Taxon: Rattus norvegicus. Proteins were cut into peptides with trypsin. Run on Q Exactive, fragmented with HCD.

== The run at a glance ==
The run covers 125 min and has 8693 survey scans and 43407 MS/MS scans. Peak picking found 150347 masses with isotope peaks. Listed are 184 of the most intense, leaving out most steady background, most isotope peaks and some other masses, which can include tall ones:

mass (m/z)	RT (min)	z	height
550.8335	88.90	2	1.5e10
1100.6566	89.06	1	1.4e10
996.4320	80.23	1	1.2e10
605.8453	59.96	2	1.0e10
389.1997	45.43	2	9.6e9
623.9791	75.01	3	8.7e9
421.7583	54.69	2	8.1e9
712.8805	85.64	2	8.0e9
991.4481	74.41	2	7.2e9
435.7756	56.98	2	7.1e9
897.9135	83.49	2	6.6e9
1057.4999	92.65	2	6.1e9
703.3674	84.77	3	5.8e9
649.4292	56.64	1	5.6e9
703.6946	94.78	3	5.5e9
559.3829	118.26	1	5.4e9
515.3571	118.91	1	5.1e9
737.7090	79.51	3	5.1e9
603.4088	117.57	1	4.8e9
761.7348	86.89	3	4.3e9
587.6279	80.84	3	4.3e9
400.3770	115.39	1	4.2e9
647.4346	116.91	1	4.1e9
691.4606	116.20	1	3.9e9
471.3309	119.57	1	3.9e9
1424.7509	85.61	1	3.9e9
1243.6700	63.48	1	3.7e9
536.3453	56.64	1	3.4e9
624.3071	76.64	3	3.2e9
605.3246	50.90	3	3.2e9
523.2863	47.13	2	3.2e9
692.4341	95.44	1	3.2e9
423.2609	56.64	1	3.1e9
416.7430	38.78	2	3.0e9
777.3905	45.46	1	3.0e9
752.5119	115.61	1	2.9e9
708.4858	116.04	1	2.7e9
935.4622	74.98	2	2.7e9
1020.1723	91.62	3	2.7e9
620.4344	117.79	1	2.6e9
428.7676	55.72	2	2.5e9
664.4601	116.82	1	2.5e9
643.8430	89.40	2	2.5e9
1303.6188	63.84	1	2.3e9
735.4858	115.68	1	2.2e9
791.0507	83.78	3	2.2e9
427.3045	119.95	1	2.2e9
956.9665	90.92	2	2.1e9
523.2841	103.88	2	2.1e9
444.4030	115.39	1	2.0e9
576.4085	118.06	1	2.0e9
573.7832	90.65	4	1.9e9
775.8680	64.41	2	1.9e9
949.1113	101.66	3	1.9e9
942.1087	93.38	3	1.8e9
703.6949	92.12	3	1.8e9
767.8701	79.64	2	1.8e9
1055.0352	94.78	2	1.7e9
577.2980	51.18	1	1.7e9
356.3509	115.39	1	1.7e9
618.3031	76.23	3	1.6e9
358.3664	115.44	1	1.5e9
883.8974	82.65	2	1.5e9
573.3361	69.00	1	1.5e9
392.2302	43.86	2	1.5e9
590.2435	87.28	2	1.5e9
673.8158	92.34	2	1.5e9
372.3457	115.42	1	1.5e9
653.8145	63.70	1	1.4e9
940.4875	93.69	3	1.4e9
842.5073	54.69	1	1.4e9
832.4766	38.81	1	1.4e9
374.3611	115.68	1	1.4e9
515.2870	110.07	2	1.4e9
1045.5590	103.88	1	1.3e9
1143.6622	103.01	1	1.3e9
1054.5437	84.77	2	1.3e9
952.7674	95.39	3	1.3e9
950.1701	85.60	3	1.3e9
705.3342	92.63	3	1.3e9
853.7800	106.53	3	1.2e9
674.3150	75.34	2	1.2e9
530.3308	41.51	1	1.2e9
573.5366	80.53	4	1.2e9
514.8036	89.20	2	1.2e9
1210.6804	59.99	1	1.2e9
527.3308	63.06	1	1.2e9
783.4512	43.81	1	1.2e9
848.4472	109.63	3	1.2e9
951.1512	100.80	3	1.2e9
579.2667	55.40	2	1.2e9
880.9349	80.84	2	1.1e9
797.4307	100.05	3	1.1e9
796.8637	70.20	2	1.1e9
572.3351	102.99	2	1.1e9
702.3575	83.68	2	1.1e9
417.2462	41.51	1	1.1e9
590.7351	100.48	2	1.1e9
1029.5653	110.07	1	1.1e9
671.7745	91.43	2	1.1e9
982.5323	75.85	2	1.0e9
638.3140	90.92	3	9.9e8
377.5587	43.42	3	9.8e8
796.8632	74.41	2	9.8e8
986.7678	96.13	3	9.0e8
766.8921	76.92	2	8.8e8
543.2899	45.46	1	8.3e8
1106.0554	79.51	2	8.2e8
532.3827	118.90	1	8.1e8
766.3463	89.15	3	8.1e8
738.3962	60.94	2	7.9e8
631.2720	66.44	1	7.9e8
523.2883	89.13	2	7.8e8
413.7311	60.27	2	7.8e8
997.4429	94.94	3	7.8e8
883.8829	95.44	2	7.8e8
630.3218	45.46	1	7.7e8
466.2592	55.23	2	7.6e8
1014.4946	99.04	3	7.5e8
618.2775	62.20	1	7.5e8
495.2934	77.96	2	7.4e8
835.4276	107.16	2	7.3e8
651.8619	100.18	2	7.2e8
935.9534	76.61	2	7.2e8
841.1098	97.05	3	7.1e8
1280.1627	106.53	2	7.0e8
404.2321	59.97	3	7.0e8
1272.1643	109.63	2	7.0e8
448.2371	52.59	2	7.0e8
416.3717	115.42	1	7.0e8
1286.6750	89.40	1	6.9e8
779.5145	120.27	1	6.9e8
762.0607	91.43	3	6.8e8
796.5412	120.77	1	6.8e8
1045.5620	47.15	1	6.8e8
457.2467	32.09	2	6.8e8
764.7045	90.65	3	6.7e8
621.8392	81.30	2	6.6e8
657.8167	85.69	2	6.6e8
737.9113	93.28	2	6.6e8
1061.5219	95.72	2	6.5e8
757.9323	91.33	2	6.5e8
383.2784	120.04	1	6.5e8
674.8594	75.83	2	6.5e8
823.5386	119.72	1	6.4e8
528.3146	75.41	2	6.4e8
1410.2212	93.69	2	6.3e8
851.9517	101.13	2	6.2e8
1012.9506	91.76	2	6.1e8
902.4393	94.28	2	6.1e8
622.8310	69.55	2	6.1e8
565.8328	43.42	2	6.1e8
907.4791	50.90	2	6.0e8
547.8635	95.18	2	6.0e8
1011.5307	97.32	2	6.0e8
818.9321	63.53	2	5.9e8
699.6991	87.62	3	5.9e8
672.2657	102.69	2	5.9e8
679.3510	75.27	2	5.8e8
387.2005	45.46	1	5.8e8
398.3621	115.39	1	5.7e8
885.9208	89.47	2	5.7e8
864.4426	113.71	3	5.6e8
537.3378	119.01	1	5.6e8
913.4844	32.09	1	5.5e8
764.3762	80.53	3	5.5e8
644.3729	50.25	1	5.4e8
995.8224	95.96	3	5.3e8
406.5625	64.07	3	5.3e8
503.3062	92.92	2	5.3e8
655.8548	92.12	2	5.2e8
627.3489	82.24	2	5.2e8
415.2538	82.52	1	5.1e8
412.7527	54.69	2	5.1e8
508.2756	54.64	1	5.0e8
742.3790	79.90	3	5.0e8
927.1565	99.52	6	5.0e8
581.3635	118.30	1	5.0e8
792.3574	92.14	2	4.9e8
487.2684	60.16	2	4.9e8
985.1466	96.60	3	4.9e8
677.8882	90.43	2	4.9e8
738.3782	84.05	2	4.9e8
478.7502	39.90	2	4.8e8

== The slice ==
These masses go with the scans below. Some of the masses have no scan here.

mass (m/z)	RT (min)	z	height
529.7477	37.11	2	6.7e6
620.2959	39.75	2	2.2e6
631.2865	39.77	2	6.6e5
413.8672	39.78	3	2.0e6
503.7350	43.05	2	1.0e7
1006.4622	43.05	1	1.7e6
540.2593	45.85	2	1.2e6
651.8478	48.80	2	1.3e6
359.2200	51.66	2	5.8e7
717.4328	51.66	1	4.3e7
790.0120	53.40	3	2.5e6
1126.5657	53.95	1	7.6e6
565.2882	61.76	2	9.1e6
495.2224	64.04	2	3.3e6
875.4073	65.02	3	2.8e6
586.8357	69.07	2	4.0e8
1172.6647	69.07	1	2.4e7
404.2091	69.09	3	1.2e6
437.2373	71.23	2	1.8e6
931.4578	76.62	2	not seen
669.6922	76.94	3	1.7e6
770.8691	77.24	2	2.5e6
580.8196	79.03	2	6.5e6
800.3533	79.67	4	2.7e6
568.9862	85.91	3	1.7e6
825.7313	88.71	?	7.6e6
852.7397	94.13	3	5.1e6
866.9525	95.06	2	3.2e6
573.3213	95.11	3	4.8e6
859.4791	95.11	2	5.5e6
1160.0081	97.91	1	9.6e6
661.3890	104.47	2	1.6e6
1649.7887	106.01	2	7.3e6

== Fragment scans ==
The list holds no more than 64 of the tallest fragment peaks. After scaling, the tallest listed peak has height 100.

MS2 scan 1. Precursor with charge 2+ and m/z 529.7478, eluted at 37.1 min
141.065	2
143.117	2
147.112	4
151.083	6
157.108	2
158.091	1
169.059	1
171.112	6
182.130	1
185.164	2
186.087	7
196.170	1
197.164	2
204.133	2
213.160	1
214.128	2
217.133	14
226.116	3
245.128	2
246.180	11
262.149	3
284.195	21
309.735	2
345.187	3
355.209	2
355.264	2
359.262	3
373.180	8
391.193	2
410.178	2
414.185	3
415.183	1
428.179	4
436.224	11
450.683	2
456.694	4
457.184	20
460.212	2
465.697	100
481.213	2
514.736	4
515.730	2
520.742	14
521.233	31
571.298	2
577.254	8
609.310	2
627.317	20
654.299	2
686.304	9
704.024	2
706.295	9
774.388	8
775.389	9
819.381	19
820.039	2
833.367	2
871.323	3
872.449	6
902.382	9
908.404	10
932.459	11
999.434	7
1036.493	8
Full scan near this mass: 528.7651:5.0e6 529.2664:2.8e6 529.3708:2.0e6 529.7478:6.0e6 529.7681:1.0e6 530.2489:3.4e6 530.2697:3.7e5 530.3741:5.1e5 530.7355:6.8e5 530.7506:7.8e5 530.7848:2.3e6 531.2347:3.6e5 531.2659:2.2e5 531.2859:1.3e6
Peaks accounted for: 521.233: p-NH3^2+, 520.742: p-H2O^2+, 686.304: y6, 902.382: y8, 373.180: b3, 428.179: b7^2+, 456.694: b8^2+, 147.112: y1, 345.187: a3, 460.212: b4, 204.133: y2
Plausible peptides:
- RSESPFEGK and a sodium ion in place of a proton (+21.982 Da), position not fixed by the fragments (45%)

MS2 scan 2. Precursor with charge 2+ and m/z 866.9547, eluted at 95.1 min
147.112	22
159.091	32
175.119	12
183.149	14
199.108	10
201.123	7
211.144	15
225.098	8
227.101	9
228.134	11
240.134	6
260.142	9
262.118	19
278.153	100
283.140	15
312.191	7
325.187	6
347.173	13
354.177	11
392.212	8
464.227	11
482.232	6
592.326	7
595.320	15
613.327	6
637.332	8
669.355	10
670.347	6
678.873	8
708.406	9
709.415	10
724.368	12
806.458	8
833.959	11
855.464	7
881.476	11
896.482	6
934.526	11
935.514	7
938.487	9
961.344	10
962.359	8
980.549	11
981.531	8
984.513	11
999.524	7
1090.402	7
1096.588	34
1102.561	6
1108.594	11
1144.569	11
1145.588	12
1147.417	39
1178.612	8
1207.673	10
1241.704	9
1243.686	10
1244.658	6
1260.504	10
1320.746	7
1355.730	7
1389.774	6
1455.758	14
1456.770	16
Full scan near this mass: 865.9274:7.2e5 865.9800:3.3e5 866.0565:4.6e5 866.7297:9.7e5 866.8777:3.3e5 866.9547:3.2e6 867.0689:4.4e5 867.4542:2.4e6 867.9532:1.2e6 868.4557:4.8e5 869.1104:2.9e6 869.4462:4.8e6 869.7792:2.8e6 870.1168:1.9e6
Peaks accounted for: 1096.588: y10, 147.112: y1, 262.118: b2, 981.531: y9-H2O, 999.524: y9, 670.347: y12-H2O^2+, 613.327: y11-H2O^2+
Plausible peptides:
- FNLNFPPSEIISPEK with an M+1 precursor (70%)

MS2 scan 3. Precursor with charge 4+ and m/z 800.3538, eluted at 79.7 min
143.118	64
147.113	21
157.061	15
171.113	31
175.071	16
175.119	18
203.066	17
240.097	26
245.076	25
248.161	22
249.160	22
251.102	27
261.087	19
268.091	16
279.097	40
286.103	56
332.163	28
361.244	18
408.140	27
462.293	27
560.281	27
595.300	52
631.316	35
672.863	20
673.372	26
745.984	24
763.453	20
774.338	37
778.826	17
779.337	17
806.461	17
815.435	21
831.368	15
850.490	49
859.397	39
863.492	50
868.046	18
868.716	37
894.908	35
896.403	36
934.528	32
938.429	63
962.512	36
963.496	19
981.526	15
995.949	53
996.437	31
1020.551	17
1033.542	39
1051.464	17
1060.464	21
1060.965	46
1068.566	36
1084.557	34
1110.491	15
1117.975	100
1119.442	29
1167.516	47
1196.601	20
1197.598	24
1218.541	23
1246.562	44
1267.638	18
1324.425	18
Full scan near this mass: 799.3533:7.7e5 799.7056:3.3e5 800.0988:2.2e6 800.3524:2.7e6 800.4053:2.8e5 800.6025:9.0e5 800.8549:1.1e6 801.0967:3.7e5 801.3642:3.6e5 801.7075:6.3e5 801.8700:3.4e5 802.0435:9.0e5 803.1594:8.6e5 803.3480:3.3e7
Peaks accounted for: 1117.975: y18^2+, 143.118: a2, 938.429: y15^2+, 995.949: y16^2+, 595.300: y4, 1167.516: y8, 1060.965: y17^2+ M+1, 1246.562: y21^2+, 859.397: y13^2+, 774.338: y11^2+, 896.403: y6, 894.908: y14^2+, 171.113: b2, 408.140: int. YDE, 1060.464: y17^2+, 175.119: y1, 1051.464: y17-H2O^2+, 831.368: y21^3+
Plausible peptides:
- AVYDEQGTVDEDSAGLHQDRDWDAYWR with an M+1 precursor (99%)

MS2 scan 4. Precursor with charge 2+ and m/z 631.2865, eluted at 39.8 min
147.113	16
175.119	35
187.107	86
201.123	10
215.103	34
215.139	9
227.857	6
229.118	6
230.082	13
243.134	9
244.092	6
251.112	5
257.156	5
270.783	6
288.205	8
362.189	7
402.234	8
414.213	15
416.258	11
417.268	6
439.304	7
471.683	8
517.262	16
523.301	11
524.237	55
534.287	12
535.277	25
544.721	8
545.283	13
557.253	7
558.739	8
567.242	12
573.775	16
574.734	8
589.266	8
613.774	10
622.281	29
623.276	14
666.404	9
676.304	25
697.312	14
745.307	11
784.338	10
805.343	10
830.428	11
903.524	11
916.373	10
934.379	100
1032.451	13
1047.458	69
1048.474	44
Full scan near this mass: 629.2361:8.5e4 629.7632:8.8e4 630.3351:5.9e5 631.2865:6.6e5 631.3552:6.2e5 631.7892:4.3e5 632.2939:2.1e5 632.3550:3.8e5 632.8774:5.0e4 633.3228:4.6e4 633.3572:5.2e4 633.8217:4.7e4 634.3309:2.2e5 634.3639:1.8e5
Peaks accounted for: 934.379: y8, 187.107: a2, 1047.458: y9, 524.237: y9^2+, 215.103: b2, 622.281: p-H2O^2+, 573.775: y10^2+, 517.262: y5, 147.113: y1, 745.307: b6, 916.373: y8-H2O, 784.338: b7-H2O, 805.343: y7, 243.134: int. IE, 215.139: int. IE-CO
Plausible peptides:
- DVIEEHGPSEK + a sodium ion in place of a proton (+21.982 Da) (site open) (90%)

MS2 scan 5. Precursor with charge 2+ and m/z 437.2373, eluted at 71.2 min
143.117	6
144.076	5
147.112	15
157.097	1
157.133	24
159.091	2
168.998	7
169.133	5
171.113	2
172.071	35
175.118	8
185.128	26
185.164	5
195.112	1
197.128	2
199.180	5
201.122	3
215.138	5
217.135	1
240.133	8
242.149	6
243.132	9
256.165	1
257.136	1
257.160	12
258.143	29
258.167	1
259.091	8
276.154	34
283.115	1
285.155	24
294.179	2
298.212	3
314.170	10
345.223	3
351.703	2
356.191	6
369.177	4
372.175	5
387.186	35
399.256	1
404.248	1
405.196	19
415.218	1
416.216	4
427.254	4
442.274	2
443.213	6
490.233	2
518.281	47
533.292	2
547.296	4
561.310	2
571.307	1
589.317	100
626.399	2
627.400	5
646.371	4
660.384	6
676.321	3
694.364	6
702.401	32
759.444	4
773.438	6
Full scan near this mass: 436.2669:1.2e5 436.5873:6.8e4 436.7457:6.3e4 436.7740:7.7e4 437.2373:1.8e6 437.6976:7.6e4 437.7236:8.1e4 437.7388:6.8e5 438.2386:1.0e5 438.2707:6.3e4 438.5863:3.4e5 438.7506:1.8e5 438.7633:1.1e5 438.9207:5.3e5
Peaks accounted for: 589.317: y5, 518.281: y4, 387.186: y3-H2O, 172.071: b2, 276.154: y2, 702.401: y6, 258.143: y2-H2O, 185.128: int. AL, 285.155: b3, 157.133: int. AL-CO, 405.196: y3, 147.112: y1, 257.160: a3, 314.170: int. ALE, 243.132: int. LE, 259.091: int. EE, 443.213: int. ALEE, 356.191: b4, 773.438: y7, 372.175: int. LEE, 215.138: int. LE-CO, 144.076: a2, 427.254: int. LALE, 298.212: int. LAL, 351.703: y6^2+, 571.307: y5-H2O, 256.165: int. ALA
Plausible peptides:
- [Carbamyl]-GALALEEK (90%)

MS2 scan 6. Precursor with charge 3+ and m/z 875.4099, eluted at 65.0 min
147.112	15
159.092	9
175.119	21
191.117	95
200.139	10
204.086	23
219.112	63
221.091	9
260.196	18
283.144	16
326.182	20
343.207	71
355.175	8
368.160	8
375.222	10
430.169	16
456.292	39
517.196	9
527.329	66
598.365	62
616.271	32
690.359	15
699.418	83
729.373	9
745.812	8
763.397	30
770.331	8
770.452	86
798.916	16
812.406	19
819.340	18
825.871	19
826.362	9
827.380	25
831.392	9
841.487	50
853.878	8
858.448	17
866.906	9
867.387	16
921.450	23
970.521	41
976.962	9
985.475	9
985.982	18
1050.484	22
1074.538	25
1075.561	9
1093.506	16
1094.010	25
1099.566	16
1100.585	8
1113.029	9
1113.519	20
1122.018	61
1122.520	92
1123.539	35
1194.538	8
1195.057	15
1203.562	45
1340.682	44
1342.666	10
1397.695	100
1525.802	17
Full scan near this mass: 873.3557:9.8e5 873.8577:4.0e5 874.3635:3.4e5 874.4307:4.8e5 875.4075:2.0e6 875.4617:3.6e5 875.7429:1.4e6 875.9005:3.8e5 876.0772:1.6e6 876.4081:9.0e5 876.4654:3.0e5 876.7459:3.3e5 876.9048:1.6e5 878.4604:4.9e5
Peaks accounted for: 1397.695: y15, 191.117: a2, 1122.520: y23^2+ M+1, 770.452: y8, 699.418: y7, 343.207: y3, 527.329: y5, 219.112: b2, 598.365: y6, 1122.018: y23^2+, 841.487: y9, 1203.562: y24^2+, 1340.682: y14, 970.521: y10, 456.292: y4, 763.397: y16^2+, 1094.010: y22^2+ M+1, 175.119: y1, 1113.519: y23-NH3^2+, 326.182: y3-NH3, 819.340: b16-NH3^2+, 985.982: y20^2+ M+1, 1525.802: y16, 1093.506: y22^2+, 798.916: y17^2+, 1099.566: y11, 690.359: y15-H2O^2+, 1195.057: y24-NH3^2+, 200.139: int. AK, 221.091: int. YG, 976.962: y20-NH3^2+, 985.475: y20^2+, 1113.029: y23-H2O^2+, 1194.538: y24-H2O^2+, 368.160: int. FYG
Plausible peptides:
- AFYGSEEDEAKGPGSEEAATAALPAR (99%)

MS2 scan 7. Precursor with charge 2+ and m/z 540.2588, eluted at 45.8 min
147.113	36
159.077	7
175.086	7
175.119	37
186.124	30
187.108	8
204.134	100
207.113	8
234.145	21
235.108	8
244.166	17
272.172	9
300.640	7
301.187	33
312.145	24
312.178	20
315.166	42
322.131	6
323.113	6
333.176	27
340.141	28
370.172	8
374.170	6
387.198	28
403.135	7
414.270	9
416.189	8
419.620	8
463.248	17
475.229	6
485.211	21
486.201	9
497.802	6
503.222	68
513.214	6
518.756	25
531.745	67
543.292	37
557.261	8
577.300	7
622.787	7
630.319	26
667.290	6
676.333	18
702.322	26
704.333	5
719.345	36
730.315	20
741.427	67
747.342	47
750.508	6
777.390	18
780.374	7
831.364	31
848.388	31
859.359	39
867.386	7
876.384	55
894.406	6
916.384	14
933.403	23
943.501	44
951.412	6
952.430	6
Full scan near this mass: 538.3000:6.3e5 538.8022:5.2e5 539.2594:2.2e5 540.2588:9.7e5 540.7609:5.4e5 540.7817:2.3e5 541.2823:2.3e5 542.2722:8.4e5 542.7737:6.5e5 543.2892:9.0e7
Peaks accounted for: 204.134: y2, 503.222: b4, 531.745: p-NH3^2+, 876.384: b7, 747.342: b6, 315.166: y3-H2O, 859.359: b7-NH3, 719.345: a6, 147.113: y1, 848.388: a7, 186.124: y2-H2O, 333.176: y3, 933.403: b8, 485.211: b4-H2O, 730.315: b6-NH3, 916.384: b8-NH3, 486.201: b4-NH3, 416.189: b3, 187.108: y2-NH3, 577.300: y5, 300.640: b5^2+, 475.229: a4, 374.170: b6^2+
Plausible peptides:
- [Carbamyl]-RSESPFEGK (70%)

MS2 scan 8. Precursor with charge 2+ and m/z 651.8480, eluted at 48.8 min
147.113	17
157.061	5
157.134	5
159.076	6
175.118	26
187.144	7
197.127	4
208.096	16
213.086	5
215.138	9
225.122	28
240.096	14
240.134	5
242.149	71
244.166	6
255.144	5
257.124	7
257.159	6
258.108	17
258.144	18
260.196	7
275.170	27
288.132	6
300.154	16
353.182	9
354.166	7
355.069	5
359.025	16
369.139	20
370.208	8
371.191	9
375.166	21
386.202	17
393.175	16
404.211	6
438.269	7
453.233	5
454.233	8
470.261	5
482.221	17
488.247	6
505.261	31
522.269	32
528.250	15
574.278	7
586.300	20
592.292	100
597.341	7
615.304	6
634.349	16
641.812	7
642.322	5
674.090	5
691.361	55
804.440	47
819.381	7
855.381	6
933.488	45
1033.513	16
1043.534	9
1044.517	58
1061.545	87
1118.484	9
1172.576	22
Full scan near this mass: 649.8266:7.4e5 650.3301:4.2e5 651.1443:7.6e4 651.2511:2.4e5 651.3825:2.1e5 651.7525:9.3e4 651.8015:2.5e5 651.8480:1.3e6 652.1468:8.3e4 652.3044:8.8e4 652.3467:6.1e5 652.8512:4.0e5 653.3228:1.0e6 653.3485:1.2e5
Peaks accounted for: 592.292: y5, 1061.545: y9, 242.149: b2, 1044.517: y9-NH3, 691.361: y6, 804.440: y7, 933.488: y8, 522.269: y9-H2O^2+, 505.261: y4, 225.122: b2-NH3, 275.170: y2, 1172.576: y10-NH3, 586.300: y10-H2O^2+, 258.144: y2-NH3, 482.221: b4-NH3, 386.202: y3-H2O, 258.108: int. QE, 147.113: y1, 240.096: int. QE-H2O, 371.191: int. QEL, 1043.534: y9-H2O, 353.182: b3-NH3, 370.208: b3, 257.124: int. QQ, 574.278: y5-H2O, 257.159: y2-H2O, 404.211: y3, 470.261: int. QELV
Plausible peptides:
- LQQELVSTEQK (99%)

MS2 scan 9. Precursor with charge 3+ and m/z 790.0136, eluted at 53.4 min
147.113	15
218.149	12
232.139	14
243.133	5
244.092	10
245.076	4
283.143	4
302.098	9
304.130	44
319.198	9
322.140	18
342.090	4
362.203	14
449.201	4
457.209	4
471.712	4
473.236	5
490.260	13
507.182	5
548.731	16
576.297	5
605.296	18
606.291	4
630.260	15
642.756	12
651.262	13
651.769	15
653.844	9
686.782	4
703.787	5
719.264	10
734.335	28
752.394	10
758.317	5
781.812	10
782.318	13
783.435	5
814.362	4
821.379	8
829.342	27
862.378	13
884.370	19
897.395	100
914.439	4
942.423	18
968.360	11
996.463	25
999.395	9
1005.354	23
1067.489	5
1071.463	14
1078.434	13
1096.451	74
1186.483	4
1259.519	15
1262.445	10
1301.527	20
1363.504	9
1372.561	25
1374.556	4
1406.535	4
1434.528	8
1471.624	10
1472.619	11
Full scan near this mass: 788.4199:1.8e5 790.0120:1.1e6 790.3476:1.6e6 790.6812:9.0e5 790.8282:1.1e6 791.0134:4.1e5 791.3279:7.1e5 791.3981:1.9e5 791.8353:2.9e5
Peaks accounted for: 897.395: y7, 734.335: y6, 829.342: b8, 1372.561: b13, 996.463: y8, 1301.527: b12, 942.423: b9, 605.296: y5, 651.769: b12^2+ M+1, 147.113: y1, 362.203: y3, 1071.463: b10, 490.260: y4, 651.262: b12^2+, 642.756: b12-NH3^2+, 1472.619: b14 M+1, 1471.624: b14, 244.092: b3, 302.098: int. GDE, 473.236: y4-NH3, 1067.489: y9, 243.133: int. LE, 245.076: int. DE, 1186.483: b11, 449.201: y7^2+, 471.712: b9^2+, 686.782: b13^2+
Plausible peptides:
- AGDEDRGQLEDDAVYEDQSQK (99%)

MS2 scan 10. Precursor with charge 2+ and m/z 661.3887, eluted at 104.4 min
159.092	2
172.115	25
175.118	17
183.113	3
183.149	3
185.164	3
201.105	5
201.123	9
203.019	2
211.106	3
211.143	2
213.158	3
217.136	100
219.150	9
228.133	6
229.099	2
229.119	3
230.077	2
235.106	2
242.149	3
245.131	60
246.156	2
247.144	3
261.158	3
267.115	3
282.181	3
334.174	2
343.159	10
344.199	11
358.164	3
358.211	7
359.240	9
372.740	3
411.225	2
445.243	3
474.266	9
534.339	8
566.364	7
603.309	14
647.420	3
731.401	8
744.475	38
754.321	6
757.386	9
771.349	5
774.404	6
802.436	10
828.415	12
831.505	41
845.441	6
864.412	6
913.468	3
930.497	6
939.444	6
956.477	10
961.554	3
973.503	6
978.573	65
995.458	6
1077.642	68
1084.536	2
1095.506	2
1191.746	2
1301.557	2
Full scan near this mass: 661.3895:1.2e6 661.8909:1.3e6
Peaks accounted for: 217.136: a2, 1077.642: y9, 978.573: y8, 245.131: b2, 831.505: y7, 744.475: y6, 175.118: y1, 344.199: b3, 219.150: int. VF-CO, 534.339: y4, 358.211: int. PLF, 961.554: y8-NH3, 247.144: int. VF, 185.164: int. IV-CO, 445.243: int. FSPL, 261.158: int. LF, 213.158: int. IV, 372.740: y6^2+, 183.149: int. PL-CO, 647.420: y5, 334.174: int. VFS, 211.143: int. PL, 235.106: int. FS
Plausible peptides:
- MIVFSPLFIVR (99%)

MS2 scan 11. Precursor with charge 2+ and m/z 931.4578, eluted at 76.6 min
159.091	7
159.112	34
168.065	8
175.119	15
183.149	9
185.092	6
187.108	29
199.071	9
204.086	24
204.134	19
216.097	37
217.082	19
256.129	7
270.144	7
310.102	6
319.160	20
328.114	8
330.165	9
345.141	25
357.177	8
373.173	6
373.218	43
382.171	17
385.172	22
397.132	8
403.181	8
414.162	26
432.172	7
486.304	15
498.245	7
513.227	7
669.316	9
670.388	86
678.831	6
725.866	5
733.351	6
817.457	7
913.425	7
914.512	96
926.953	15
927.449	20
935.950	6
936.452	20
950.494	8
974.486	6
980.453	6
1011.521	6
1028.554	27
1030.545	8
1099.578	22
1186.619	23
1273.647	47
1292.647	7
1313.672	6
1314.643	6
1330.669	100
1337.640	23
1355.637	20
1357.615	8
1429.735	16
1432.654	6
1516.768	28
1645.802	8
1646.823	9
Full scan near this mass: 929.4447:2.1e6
Peaks accounted for: 1330.669: y13, 914.512: y8, 670.388: y6, 1273.647: y12, 373.218: y3, 216.097: b2, 159.112: int. SV-CO, 187.108: int. SV, 1516.768: y15, 1028.554: y9, 414.162: b4-H2O, 345.141: b3, 1186.619: y11, 1099.578: y10, 217.082: int. ES, 1429.735: y14, 175.119: y1, 486.304: y4, 199.071: b2-NH3, 328.114: b3-NH3, 1357.615: b14-H2O, 1645.802: y16, 432.172: b4, 817.457: y7, 513.227: b5-H2O, 1011.521: y9-NH3, 373.173: int. ESVG, 185.092: int. PS
Plausible peptides:
- SQESVGSSANPFPSLPTR with an M+1 precursor (99%)

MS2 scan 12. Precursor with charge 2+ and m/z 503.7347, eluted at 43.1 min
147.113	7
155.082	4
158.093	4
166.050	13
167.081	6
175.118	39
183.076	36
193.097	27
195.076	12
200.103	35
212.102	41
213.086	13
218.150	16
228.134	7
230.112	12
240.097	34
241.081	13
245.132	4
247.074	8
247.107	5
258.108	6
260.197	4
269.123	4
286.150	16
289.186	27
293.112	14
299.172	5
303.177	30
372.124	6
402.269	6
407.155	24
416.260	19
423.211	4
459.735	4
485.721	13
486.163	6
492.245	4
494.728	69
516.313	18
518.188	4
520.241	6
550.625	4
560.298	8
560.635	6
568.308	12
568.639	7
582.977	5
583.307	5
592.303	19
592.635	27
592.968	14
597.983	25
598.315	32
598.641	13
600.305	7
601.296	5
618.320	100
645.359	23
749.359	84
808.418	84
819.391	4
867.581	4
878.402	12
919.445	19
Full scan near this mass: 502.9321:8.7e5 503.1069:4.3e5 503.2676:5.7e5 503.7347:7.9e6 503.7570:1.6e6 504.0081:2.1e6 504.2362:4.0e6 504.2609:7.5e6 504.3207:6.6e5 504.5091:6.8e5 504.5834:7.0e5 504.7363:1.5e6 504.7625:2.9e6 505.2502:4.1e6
Peaks accounted for: 618.320: y5, 749.359: y6, 494.728: p-H2O^2+, 175.118: y1, 240.097: b2-H2O, 303.177: y2, 416.260: y3, 286.150: y2-NH3, 241.081: b2-NH3, 230.112: a2, 878.402: y7, 247.074: int. MD, 600.305: y5-H2O, 372.124: b3-NH3, 258.108: b2, 486.163: b4-H2O, 601.296: y5-NH3, 158.093: y1-NH3
Plausible peptides:
- QEMDSLQR (99%)

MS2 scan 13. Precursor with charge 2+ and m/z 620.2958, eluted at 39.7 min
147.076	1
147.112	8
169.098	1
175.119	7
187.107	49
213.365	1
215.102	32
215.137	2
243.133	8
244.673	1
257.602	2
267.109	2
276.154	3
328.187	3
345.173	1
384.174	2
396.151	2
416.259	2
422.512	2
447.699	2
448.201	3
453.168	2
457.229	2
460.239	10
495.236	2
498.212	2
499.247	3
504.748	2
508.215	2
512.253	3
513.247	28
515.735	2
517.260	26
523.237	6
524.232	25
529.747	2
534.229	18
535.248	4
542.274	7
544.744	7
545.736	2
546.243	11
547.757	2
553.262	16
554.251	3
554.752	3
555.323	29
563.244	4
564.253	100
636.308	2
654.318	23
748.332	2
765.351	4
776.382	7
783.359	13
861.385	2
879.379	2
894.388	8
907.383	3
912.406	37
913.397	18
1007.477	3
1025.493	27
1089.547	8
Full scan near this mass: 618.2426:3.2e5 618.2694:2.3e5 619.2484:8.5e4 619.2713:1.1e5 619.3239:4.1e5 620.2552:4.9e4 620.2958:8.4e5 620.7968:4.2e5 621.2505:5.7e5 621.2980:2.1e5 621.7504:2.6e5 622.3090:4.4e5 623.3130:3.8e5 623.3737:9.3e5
Against scan 4, this peptide measures about 21.98 Da lighter. Recurring here: scan 4's b2, y1 and y5. Moved by the same mass, divided by the ion's charge: that scan's y7 to 783.359, y8 to 912.406, y9 to 1025.493, y9^2+ to 513.247.
Peaks accounted for: 187.107: a2, 912.406: y8, 215.102: b2, 513.247: y9^2+, 1025.493: y9, 517.260: y5, 654.318: y6, 783.359: y7, 460.239: y4, 894.388: y8-H2O, 243.133: int. IE, 147.112: y1, 765.351: y7-H2O, 1007.477: y9-H2O, 328.187: b3, 499.247: y5-H2O, 276.154: y2, 636.308: y6-H2O, 267.109: int. EH, 457.229: b4, 447.699: y8-H2O^2+, 215.137: int. IE-CO, 396.151: int. EEH, 345.173: y3-H2O
Plausible peptides:
- DVIEEHGPSEK (99%)

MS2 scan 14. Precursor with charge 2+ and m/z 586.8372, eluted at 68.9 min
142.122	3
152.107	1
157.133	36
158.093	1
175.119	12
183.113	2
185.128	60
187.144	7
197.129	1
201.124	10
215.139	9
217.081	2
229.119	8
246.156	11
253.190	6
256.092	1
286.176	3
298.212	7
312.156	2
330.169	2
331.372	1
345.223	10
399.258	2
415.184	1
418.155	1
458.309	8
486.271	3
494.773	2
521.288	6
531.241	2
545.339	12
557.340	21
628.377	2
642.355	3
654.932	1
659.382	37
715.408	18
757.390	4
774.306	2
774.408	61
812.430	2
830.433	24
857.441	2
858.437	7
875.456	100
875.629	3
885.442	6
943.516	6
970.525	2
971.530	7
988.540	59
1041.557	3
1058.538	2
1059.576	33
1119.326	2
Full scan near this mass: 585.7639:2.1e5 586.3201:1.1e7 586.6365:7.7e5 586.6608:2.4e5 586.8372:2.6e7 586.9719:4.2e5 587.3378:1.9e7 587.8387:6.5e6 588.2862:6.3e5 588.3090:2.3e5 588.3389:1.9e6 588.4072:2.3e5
Peaks accounted for: 875.456: y8, 774.408: y7, 185.128: b2, 988.540: y9, 659.382: y6, 157.133: a2, 1059.576: y10, 545.339: y5, 175.119: y1, 246.156: y2, 345.223: y3, 201.124: int. SL, 215.139: int. LT, 458.309: y4, 298.212: b3, 187.144: int. LT-CO, 858.437: y8-NH3, 521.288: y10-H2O^2+, 286.176: int. ALT, 1041.557: y10-H2O, 642.355: y6-NH3, 970.525: y9-H2O, 217.081: int. TD, 857.441: y8-H2O, 494.773: y9^2+, 183.113: int. SL-H2O, 399.258: b4, 418.155: int. TDNS, 158.093: y1-NH3, 197.129: int. LT-H2O
Plausible peptides:
- IALTDNSLVAR (99%)
Apparently also in the isolation window: LDIDSAPITAR [z=2] - 229.119: b2, 557.340: y5, 628.377: y6, 715.408: y7, 830.433: y8, 943.516: y9, 1058.538: y10

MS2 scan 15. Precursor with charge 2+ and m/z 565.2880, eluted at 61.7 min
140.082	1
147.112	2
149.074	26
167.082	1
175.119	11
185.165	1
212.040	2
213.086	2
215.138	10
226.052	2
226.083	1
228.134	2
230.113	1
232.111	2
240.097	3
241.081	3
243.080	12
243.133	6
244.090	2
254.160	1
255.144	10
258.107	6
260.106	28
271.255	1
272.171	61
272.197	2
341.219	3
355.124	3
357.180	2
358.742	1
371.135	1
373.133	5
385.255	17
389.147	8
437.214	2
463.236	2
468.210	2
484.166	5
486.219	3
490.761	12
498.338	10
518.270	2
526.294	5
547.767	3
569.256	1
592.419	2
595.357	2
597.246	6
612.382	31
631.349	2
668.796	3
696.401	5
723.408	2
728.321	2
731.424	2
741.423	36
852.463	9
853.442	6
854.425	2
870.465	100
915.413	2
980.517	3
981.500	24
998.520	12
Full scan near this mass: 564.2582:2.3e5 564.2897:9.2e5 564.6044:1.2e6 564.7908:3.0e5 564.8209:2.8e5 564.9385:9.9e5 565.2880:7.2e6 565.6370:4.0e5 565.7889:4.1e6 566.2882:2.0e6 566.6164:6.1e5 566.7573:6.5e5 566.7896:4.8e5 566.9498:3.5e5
Peaks accounted for: 870.465: y7, 272.171: y2, 741.423: y6, 612.382: y5, 260.106: b2, 981.500: y8-NH3, 385.255: y3, 490.761: y8-H2O^2+, 243.080: b2-NH3, 998.520: y8, 175.119: y1, 255.144: y2-NH3, 498.338: y4, 852.463: y7-H2O, 389.147: b3, 258.107: int. QE, 853.442: y7-NH3, 373.133: int. EEN, 341.219: int. NLI, 486.219: int. EENL, 355.124: int. EEN-H2O, 240.097: int. QE-H2O, 980.517: y8-H2O, 595.357: y5-NH3, 244.090: int. EN, 723.408: y6-H2O, 232.111: a2, 228.134: int. NL, 371.135: b3-H2O, 230.113: int. QE-CO, 226.083: int. EN-H2O, 254.160: y2-H2O
Plausible peptides:
- MQEENLIPR (99%)

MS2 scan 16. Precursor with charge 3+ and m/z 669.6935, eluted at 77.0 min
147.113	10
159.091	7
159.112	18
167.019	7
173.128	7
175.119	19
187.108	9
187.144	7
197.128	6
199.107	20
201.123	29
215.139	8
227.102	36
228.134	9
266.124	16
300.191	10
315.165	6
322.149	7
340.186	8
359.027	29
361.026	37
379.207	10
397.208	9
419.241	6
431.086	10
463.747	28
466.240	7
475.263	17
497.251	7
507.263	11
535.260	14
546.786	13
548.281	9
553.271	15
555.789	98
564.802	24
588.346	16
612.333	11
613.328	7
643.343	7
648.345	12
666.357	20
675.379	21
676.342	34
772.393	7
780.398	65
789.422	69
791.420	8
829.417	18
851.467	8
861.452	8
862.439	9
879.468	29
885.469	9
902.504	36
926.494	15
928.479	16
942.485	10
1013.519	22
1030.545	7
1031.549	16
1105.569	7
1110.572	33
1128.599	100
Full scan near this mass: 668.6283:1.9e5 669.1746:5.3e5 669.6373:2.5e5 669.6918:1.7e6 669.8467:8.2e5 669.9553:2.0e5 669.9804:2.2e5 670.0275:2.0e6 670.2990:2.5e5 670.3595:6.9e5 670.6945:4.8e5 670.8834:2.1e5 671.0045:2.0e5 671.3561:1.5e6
Peaks accounted for: 1128.599: y10, 789.422: y7, 780.398: b7, 227.102: int. PE, 902.504: y8, 879.468: b8, 201.123: int. LS, 564.802: y10^2+, 675.379: y6, 199.107: int. PE-CO, 666.357: b6, 175.119: y1, 159.112: int. VS-CO, 475.263: y4, 588.346: y5, 1031.549: y9, 266.124: b2, 553.271: b5, 926.494: y17-H2O^2+, 535.260: b5-H2O, 648.345: b6-H2O, 379.207: b3, 187.108: int. VS, 228.134: int. LN, 885.469: y8-NH3, 862.439: b8-NH3, 851.467: a8, 340.186: int. PEL, 861.452: b8-H2O, 1105.569: b10, 772.393: y7-NH3, 173.128: int. LS-CO, 466.240: b4, 197.128: int. VP, 315.165: int. SLN
Plausible peptides:
- HQLSSLNVPELNSINVSR (99%)
Apparently also in the isolation window: DLPSHIQEMLR [z=2] - 419.241: y3, 548.281: y4, 676.342: y5, 1013.519: y8, 1110.572: y9

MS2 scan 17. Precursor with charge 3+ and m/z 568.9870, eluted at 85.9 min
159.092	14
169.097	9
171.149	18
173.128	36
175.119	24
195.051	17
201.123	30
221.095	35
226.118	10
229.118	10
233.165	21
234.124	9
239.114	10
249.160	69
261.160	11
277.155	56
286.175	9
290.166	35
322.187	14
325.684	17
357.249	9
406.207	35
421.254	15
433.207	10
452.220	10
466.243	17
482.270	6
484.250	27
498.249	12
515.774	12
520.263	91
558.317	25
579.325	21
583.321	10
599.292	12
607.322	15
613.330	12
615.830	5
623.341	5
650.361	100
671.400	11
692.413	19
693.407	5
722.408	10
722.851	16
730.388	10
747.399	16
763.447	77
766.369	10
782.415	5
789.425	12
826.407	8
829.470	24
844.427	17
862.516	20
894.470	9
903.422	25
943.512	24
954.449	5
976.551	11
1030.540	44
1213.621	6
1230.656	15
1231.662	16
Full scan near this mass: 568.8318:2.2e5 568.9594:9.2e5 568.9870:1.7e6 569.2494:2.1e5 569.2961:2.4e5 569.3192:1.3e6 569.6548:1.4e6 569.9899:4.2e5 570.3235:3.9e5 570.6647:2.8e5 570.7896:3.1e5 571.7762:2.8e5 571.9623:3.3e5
Peaks accounted for: 249.160: a2, 277.155: b2, 1030.540: y9, 558.317: y4, 829.470: y7, 943.512: y8, 175.119: y1, 1231.662: y11 M+1, 1230.656: y11, 607.322: y11-NH3^2+, 421.254: y3, 322.187: y2, 515.774: y9^2+, 671.400: y5, 286.175: int. VVS, 1213.621: y11-NH3, 615.830: y11^2+
Plausible peptides:
- YLVVSLSNGTIHVFR (99%)

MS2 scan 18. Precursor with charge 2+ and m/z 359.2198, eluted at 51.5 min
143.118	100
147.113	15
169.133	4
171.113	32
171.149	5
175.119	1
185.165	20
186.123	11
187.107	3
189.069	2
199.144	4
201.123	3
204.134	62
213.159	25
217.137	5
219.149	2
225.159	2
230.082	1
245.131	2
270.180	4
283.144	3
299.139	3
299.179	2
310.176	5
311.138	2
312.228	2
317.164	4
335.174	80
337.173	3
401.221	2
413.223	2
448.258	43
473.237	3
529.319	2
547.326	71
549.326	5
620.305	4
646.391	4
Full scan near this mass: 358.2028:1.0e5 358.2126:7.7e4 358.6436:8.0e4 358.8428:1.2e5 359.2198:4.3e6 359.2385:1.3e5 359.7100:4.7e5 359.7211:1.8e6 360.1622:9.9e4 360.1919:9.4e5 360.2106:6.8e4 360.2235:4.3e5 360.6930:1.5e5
Peaks accounted for: 143.118: a2, 335.174: y3, 547.326: y5, 204.134: y2, 448.258: y4, 171.113: b2, 213.159: int. VL, 185.165: int. VL-CO, 147.113: y1, 186.123: y2-H2O, 171.149: int. VV-CO, 217.137: int. LM-CO, 270.180: b3, 317.164: y3-H2O, 646.391: y6, 199.144: int. VV, 187.107: y2-NH3, 401.221: int. VLMG, 245.131: int. LM, 312.228: int. VVL, 189.069: int. MG
Plausible peptides:
- AVVLMGK (99%)

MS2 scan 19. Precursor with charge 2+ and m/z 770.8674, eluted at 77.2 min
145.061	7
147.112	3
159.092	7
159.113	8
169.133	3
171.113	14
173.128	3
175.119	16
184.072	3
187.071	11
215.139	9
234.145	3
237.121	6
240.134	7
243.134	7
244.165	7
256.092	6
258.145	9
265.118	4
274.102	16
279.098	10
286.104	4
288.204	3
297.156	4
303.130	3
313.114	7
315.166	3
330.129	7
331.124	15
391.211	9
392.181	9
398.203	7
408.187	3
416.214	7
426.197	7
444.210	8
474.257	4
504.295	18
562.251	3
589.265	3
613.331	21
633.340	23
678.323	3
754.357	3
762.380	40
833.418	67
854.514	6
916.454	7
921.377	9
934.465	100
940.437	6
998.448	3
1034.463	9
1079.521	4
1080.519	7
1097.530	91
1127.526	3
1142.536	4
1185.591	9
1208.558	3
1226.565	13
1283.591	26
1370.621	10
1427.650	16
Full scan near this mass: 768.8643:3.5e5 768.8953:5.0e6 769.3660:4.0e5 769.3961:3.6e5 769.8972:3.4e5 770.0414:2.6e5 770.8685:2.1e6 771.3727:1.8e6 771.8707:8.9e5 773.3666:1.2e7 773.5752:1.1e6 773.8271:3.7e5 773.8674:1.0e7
Peaks accounted for: 934.465: y8, 1097.530: y9, 833.418: y7, 762.380: y6, 1283.591: y11, 633.340: y5, 504.295: y4, 1427.650: y13, 274.102: int. SGE, 175.119: y1, 331.124: int. GSGE, 171.113: b2, 1226.565: y10, 187.071: int. GE, 1370.621: y12, 258.145: b3, 215.139: int. EL-CO, 391.211: y3, 444.210: b5, 916.454: y8-H2O, 330.129: int. AEE, 243.134: int. EL, 416.214: a5, 240.134: b3-H2O, 426.197: b5-H2O, 145.061: int. GS, 256.092: int. SGE-H2O, 237.121: int. YT-CO, 1079.521: y9-H2O, 297.156: b4-H2O, 265.118: int. YT, 1208.558: y10-H2O, 315.166: b4, 288.204: y2, 589.265: b6-H2O
Plausible peptides:
- LGSGEYTAEELCIR (99%)

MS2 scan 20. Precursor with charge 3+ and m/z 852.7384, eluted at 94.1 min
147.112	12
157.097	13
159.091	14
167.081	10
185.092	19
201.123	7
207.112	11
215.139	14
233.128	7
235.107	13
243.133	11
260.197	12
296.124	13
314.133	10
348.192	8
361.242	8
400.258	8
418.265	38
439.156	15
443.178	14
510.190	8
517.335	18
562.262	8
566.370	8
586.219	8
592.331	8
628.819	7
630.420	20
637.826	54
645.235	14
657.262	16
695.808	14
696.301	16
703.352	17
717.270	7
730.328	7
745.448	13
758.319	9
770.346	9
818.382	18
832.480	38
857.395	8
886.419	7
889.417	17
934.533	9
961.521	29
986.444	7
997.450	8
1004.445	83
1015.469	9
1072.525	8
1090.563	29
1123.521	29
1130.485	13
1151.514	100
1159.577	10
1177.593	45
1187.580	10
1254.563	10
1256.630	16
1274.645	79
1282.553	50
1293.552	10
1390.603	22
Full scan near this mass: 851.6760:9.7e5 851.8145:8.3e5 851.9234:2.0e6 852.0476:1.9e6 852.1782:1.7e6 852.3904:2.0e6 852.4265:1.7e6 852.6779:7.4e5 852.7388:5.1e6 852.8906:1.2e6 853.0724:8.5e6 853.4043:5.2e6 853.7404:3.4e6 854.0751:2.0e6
Peaks accounted for: 1151.514: b10, 1004.445: b9, 1274.645: y12, 637.826: y12^2+, 1282.553: b11, 1177.593: y11, 418.265: y4, 832.480: y8, 1123.521: a10, 961.521: y9, 1090.563: y10, 630.420: y6, 185.092: int. PS, 818.382: b7, 517.335: y5, 703.352: b6, 889.417: b8, 1256.630: y12-H2O, 439.156: int. HDAD, 215.139: int. TL, 443.178: int. PSEE, 645.235: int. PSEESD, 296.124: int. PSE-H2O, 745.448: y7, 157.097: int. VG, 235.107: b2, 260.197: y2, 147.112: y1, 207.112: a2, 1159.577: y11-H2O, 167.081: int. PS-H2O, 1254.563: a11, 314.133: int. PSE, 348.192: b3, 400.258: y4-H2O, 361.242: y3, 201.123: y4-NH3^2+, 628.819: y12-H2O^2+, 986.444: b9-H2O
Plausible peptides:
- AYLFAHDADFMPSEESDLVGTLK (99%)
Apparently also in the isolation window: ELAPYDENWFYTR [z=2] - 243.133: b2, 886.419: y6, 1130.485: y8, 1293.552: y9, 1390.603: y10

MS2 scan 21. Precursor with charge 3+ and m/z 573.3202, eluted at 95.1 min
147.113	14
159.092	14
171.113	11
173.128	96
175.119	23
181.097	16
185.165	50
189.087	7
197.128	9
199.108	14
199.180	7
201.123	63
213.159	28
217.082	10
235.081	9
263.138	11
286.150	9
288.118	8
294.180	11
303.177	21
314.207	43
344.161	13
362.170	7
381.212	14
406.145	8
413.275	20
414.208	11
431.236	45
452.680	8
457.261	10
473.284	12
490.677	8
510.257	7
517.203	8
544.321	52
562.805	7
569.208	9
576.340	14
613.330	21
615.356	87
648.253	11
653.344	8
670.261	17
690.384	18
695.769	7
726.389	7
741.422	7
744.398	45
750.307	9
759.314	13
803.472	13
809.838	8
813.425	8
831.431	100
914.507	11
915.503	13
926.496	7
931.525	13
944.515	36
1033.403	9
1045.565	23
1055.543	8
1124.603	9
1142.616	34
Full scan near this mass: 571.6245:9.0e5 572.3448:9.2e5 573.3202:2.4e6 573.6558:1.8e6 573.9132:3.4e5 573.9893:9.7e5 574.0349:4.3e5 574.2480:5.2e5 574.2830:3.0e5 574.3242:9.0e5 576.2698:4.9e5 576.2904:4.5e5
Peaks accounted for: 831.431: y7, 173.128: a2, 615.356: y5, 201.123: b2, 544.321: y4, 185.165: int. LV-CO, 431.236: y3, 744.398: y6, 314.207: b3, 944.515: y8, 1142.616: y10, 213.159: int. LV, 175.119: y1, 1045.565: y9, 303.177: y2, 413.275: b4, 181.097: int. PT-H2O, 199.108: int. PT, 576.340: b5, 344.161: int. YPT-H2O, 263.138: int. VY, 171.113: int. PT-CO, 414.208: y3-NH3, 217.082: int. SE, 286.150: y2-NH3, 1124.603: y10-H2O, 813.425: y7-H2O, 653.344: y11^2+, 288.118: int. SEA, 562.805: y10-H2O^2+, 189.087: int. SE-CO, 362.170: int. YPT, 926.496: y8-H2O, 726.389: y6-H2O
Plausible peptides:
- SLLVYPTLSEALQQR (99%)

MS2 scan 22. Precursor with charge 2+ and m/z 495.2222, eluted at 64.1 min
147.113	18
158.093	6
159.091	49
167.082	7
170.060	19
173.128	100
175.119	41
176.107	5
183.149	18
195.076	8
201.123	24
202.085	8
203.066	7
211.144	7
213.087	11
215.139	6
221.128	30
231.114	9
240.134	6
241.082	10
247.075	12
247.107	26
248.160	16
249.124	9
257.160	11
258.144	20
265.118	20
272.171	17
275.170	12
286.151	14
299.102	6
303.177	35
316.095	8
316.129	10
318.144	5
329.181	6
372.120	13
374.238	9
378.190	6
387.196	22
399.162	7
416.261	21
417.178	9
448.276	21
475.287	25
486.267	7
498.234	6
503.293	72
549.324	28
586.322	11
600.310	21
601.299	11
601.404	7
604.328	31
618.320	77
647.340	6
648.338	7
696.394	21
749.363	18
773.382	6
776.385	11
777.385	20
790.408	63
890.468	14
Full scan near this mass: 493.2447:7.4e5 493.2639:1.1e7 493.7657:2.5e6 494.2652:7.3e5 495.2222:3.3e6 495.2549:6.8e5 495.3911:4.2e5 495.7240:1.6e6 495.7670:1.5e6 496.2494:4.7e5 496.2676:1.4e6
Against scan 12, this peptide measures about 17.02 Da lighter. The peaks in common include that scan's y1, y2, y3, y5 and y6. Moved by the same mass: that scan's b2 to 241.082.
Peaks accounted for: 618.320: y5, 503.293: y4, 175.119: y1, 303.177: y2, 416.261: y3, 600.310: y5-H2O, 749.363: y6, 286.151: y2-NH3, 372.120: b3, 213.087: a2, 601.299: y5-NH3, 241.082: b2, 486.267: y4-NH3, 158.093: y1-NH3, 329.181: int. SLQ
Plausible peptides:
- [Gln->pyro-Glu]-QEMDSLQR (99%)

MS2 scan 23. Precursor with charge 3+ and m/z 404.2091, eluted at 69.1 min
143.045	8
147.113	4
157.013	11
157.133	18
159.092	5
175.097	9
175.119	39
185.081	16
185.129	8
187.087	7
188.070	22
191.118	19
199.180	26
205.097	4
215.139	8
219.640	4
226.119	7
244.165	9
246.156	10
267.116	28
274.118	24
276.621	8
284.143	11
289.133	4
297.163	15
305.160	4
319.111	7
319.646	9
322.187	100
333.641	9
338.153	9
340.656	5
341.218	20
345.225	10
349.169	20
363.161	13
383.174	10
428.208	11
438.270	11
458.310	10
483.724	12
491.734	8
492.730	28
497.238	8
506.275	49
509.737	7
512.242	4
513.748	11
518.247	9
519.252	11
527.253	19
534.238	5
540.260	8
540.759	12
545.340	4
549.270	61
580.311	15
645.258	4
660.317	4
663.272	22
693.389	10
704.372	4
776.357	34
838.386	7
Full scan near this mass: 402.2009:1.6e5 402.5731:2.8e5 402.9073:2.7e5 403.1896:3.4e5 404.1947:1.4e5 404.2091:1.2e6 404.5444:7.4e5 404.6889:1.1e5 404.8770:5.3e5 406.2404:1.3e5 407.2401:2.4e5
Against scan 14, the neutral mass is about 37.95 Da heavier. The peaks in common include that scan's b2, y1, y2, y3, y4 and y5. Moved by the same mass, divided by the ion's charge: scan 14's y9^2+ to 513.748.
Peaks accounted for: 549.270: y10^2+, 175.119: y1, 157.133: a2, 540.759: y10-NH3^2+, 513.748: y9^2+, 246.156: y2, 345.225: y3, 458.310: y4, 540.260: y10-H2O^2+, 185.129: b2, 545.340: y5
Plausible peptides:
- IALTDNSLVAR + a calcium ion in place of two protons (+37.947 Da) (site open) (90%)

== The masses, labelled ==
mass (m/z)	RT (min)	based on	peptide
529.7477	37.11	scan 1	RSESPFEGK plus a sodium ion in place of a proton (+21.982 Da), site not determined (only a guess)
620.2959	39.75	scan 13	DVIEEHGPSEK
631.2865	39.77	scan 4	DVIEEHGPSEK with a sodium ion in place of a proton (+21.982 Da); the site is not settled
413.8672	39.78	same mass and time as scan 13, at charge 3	DVIEEHGPSEK
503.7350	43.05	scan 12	QEMDSLQR
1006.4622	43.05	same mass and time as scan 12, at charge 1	QEMDSLQR
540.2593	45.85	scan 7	[Carbamyl]-RSESPFEGK (uncertain)
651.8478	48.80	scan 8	LQQELVSTEQK
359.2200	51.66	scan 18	AVVLMGK
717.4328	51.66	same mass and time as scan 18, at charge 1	AVVLMGK
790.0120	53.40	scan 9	AGDEDRGQLEDDAVYEDQSQK
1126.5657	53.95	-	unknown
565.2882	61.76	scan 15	MQEENLIPR
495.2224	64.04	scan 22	[Gln->pyro-Glu]-QEMDSLQR
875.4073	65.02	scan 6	AFYGSEEDEAKGPGSEEAATAALPAR
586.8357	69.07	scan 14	IALTDNSLVAR
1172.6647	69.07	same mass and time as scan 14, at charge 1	IALTDNSLVAR
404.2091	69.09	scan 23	IALTDNSLVAR plus a calcium ion in place of two protons (+37.947 Da), site not determined
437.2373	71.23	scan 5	[Carbamyl]-GALALEEK
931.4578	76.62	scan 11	SQESVGSSANPFPSLPTR with an M+1 precursor
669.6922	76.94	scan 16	HQLSSLNVPELNSINVSR
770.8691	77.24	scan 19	LGSGEYTAEELCIR
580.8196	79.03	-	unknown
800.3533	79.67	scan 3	AVYDEQGTVDEDSAGLHQDRDWDAYWR with an M+1 precursor
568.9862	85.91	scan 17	YLVVSLSNGTIHVFR
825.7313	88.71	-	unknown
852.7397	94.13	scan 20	AYLFAHDADFMPSEESDLVGTLK
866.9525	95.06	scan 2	FNLNFPPSEIISPEK with an M+1 precursor (uncertain)
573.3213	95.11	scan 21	SLLVYPTLSEALQQR
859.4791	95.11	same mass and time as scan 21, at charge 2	SLLVYPTLSEALQQR
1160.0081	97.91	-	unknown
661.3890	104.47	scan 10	MIVFSPLFIVR
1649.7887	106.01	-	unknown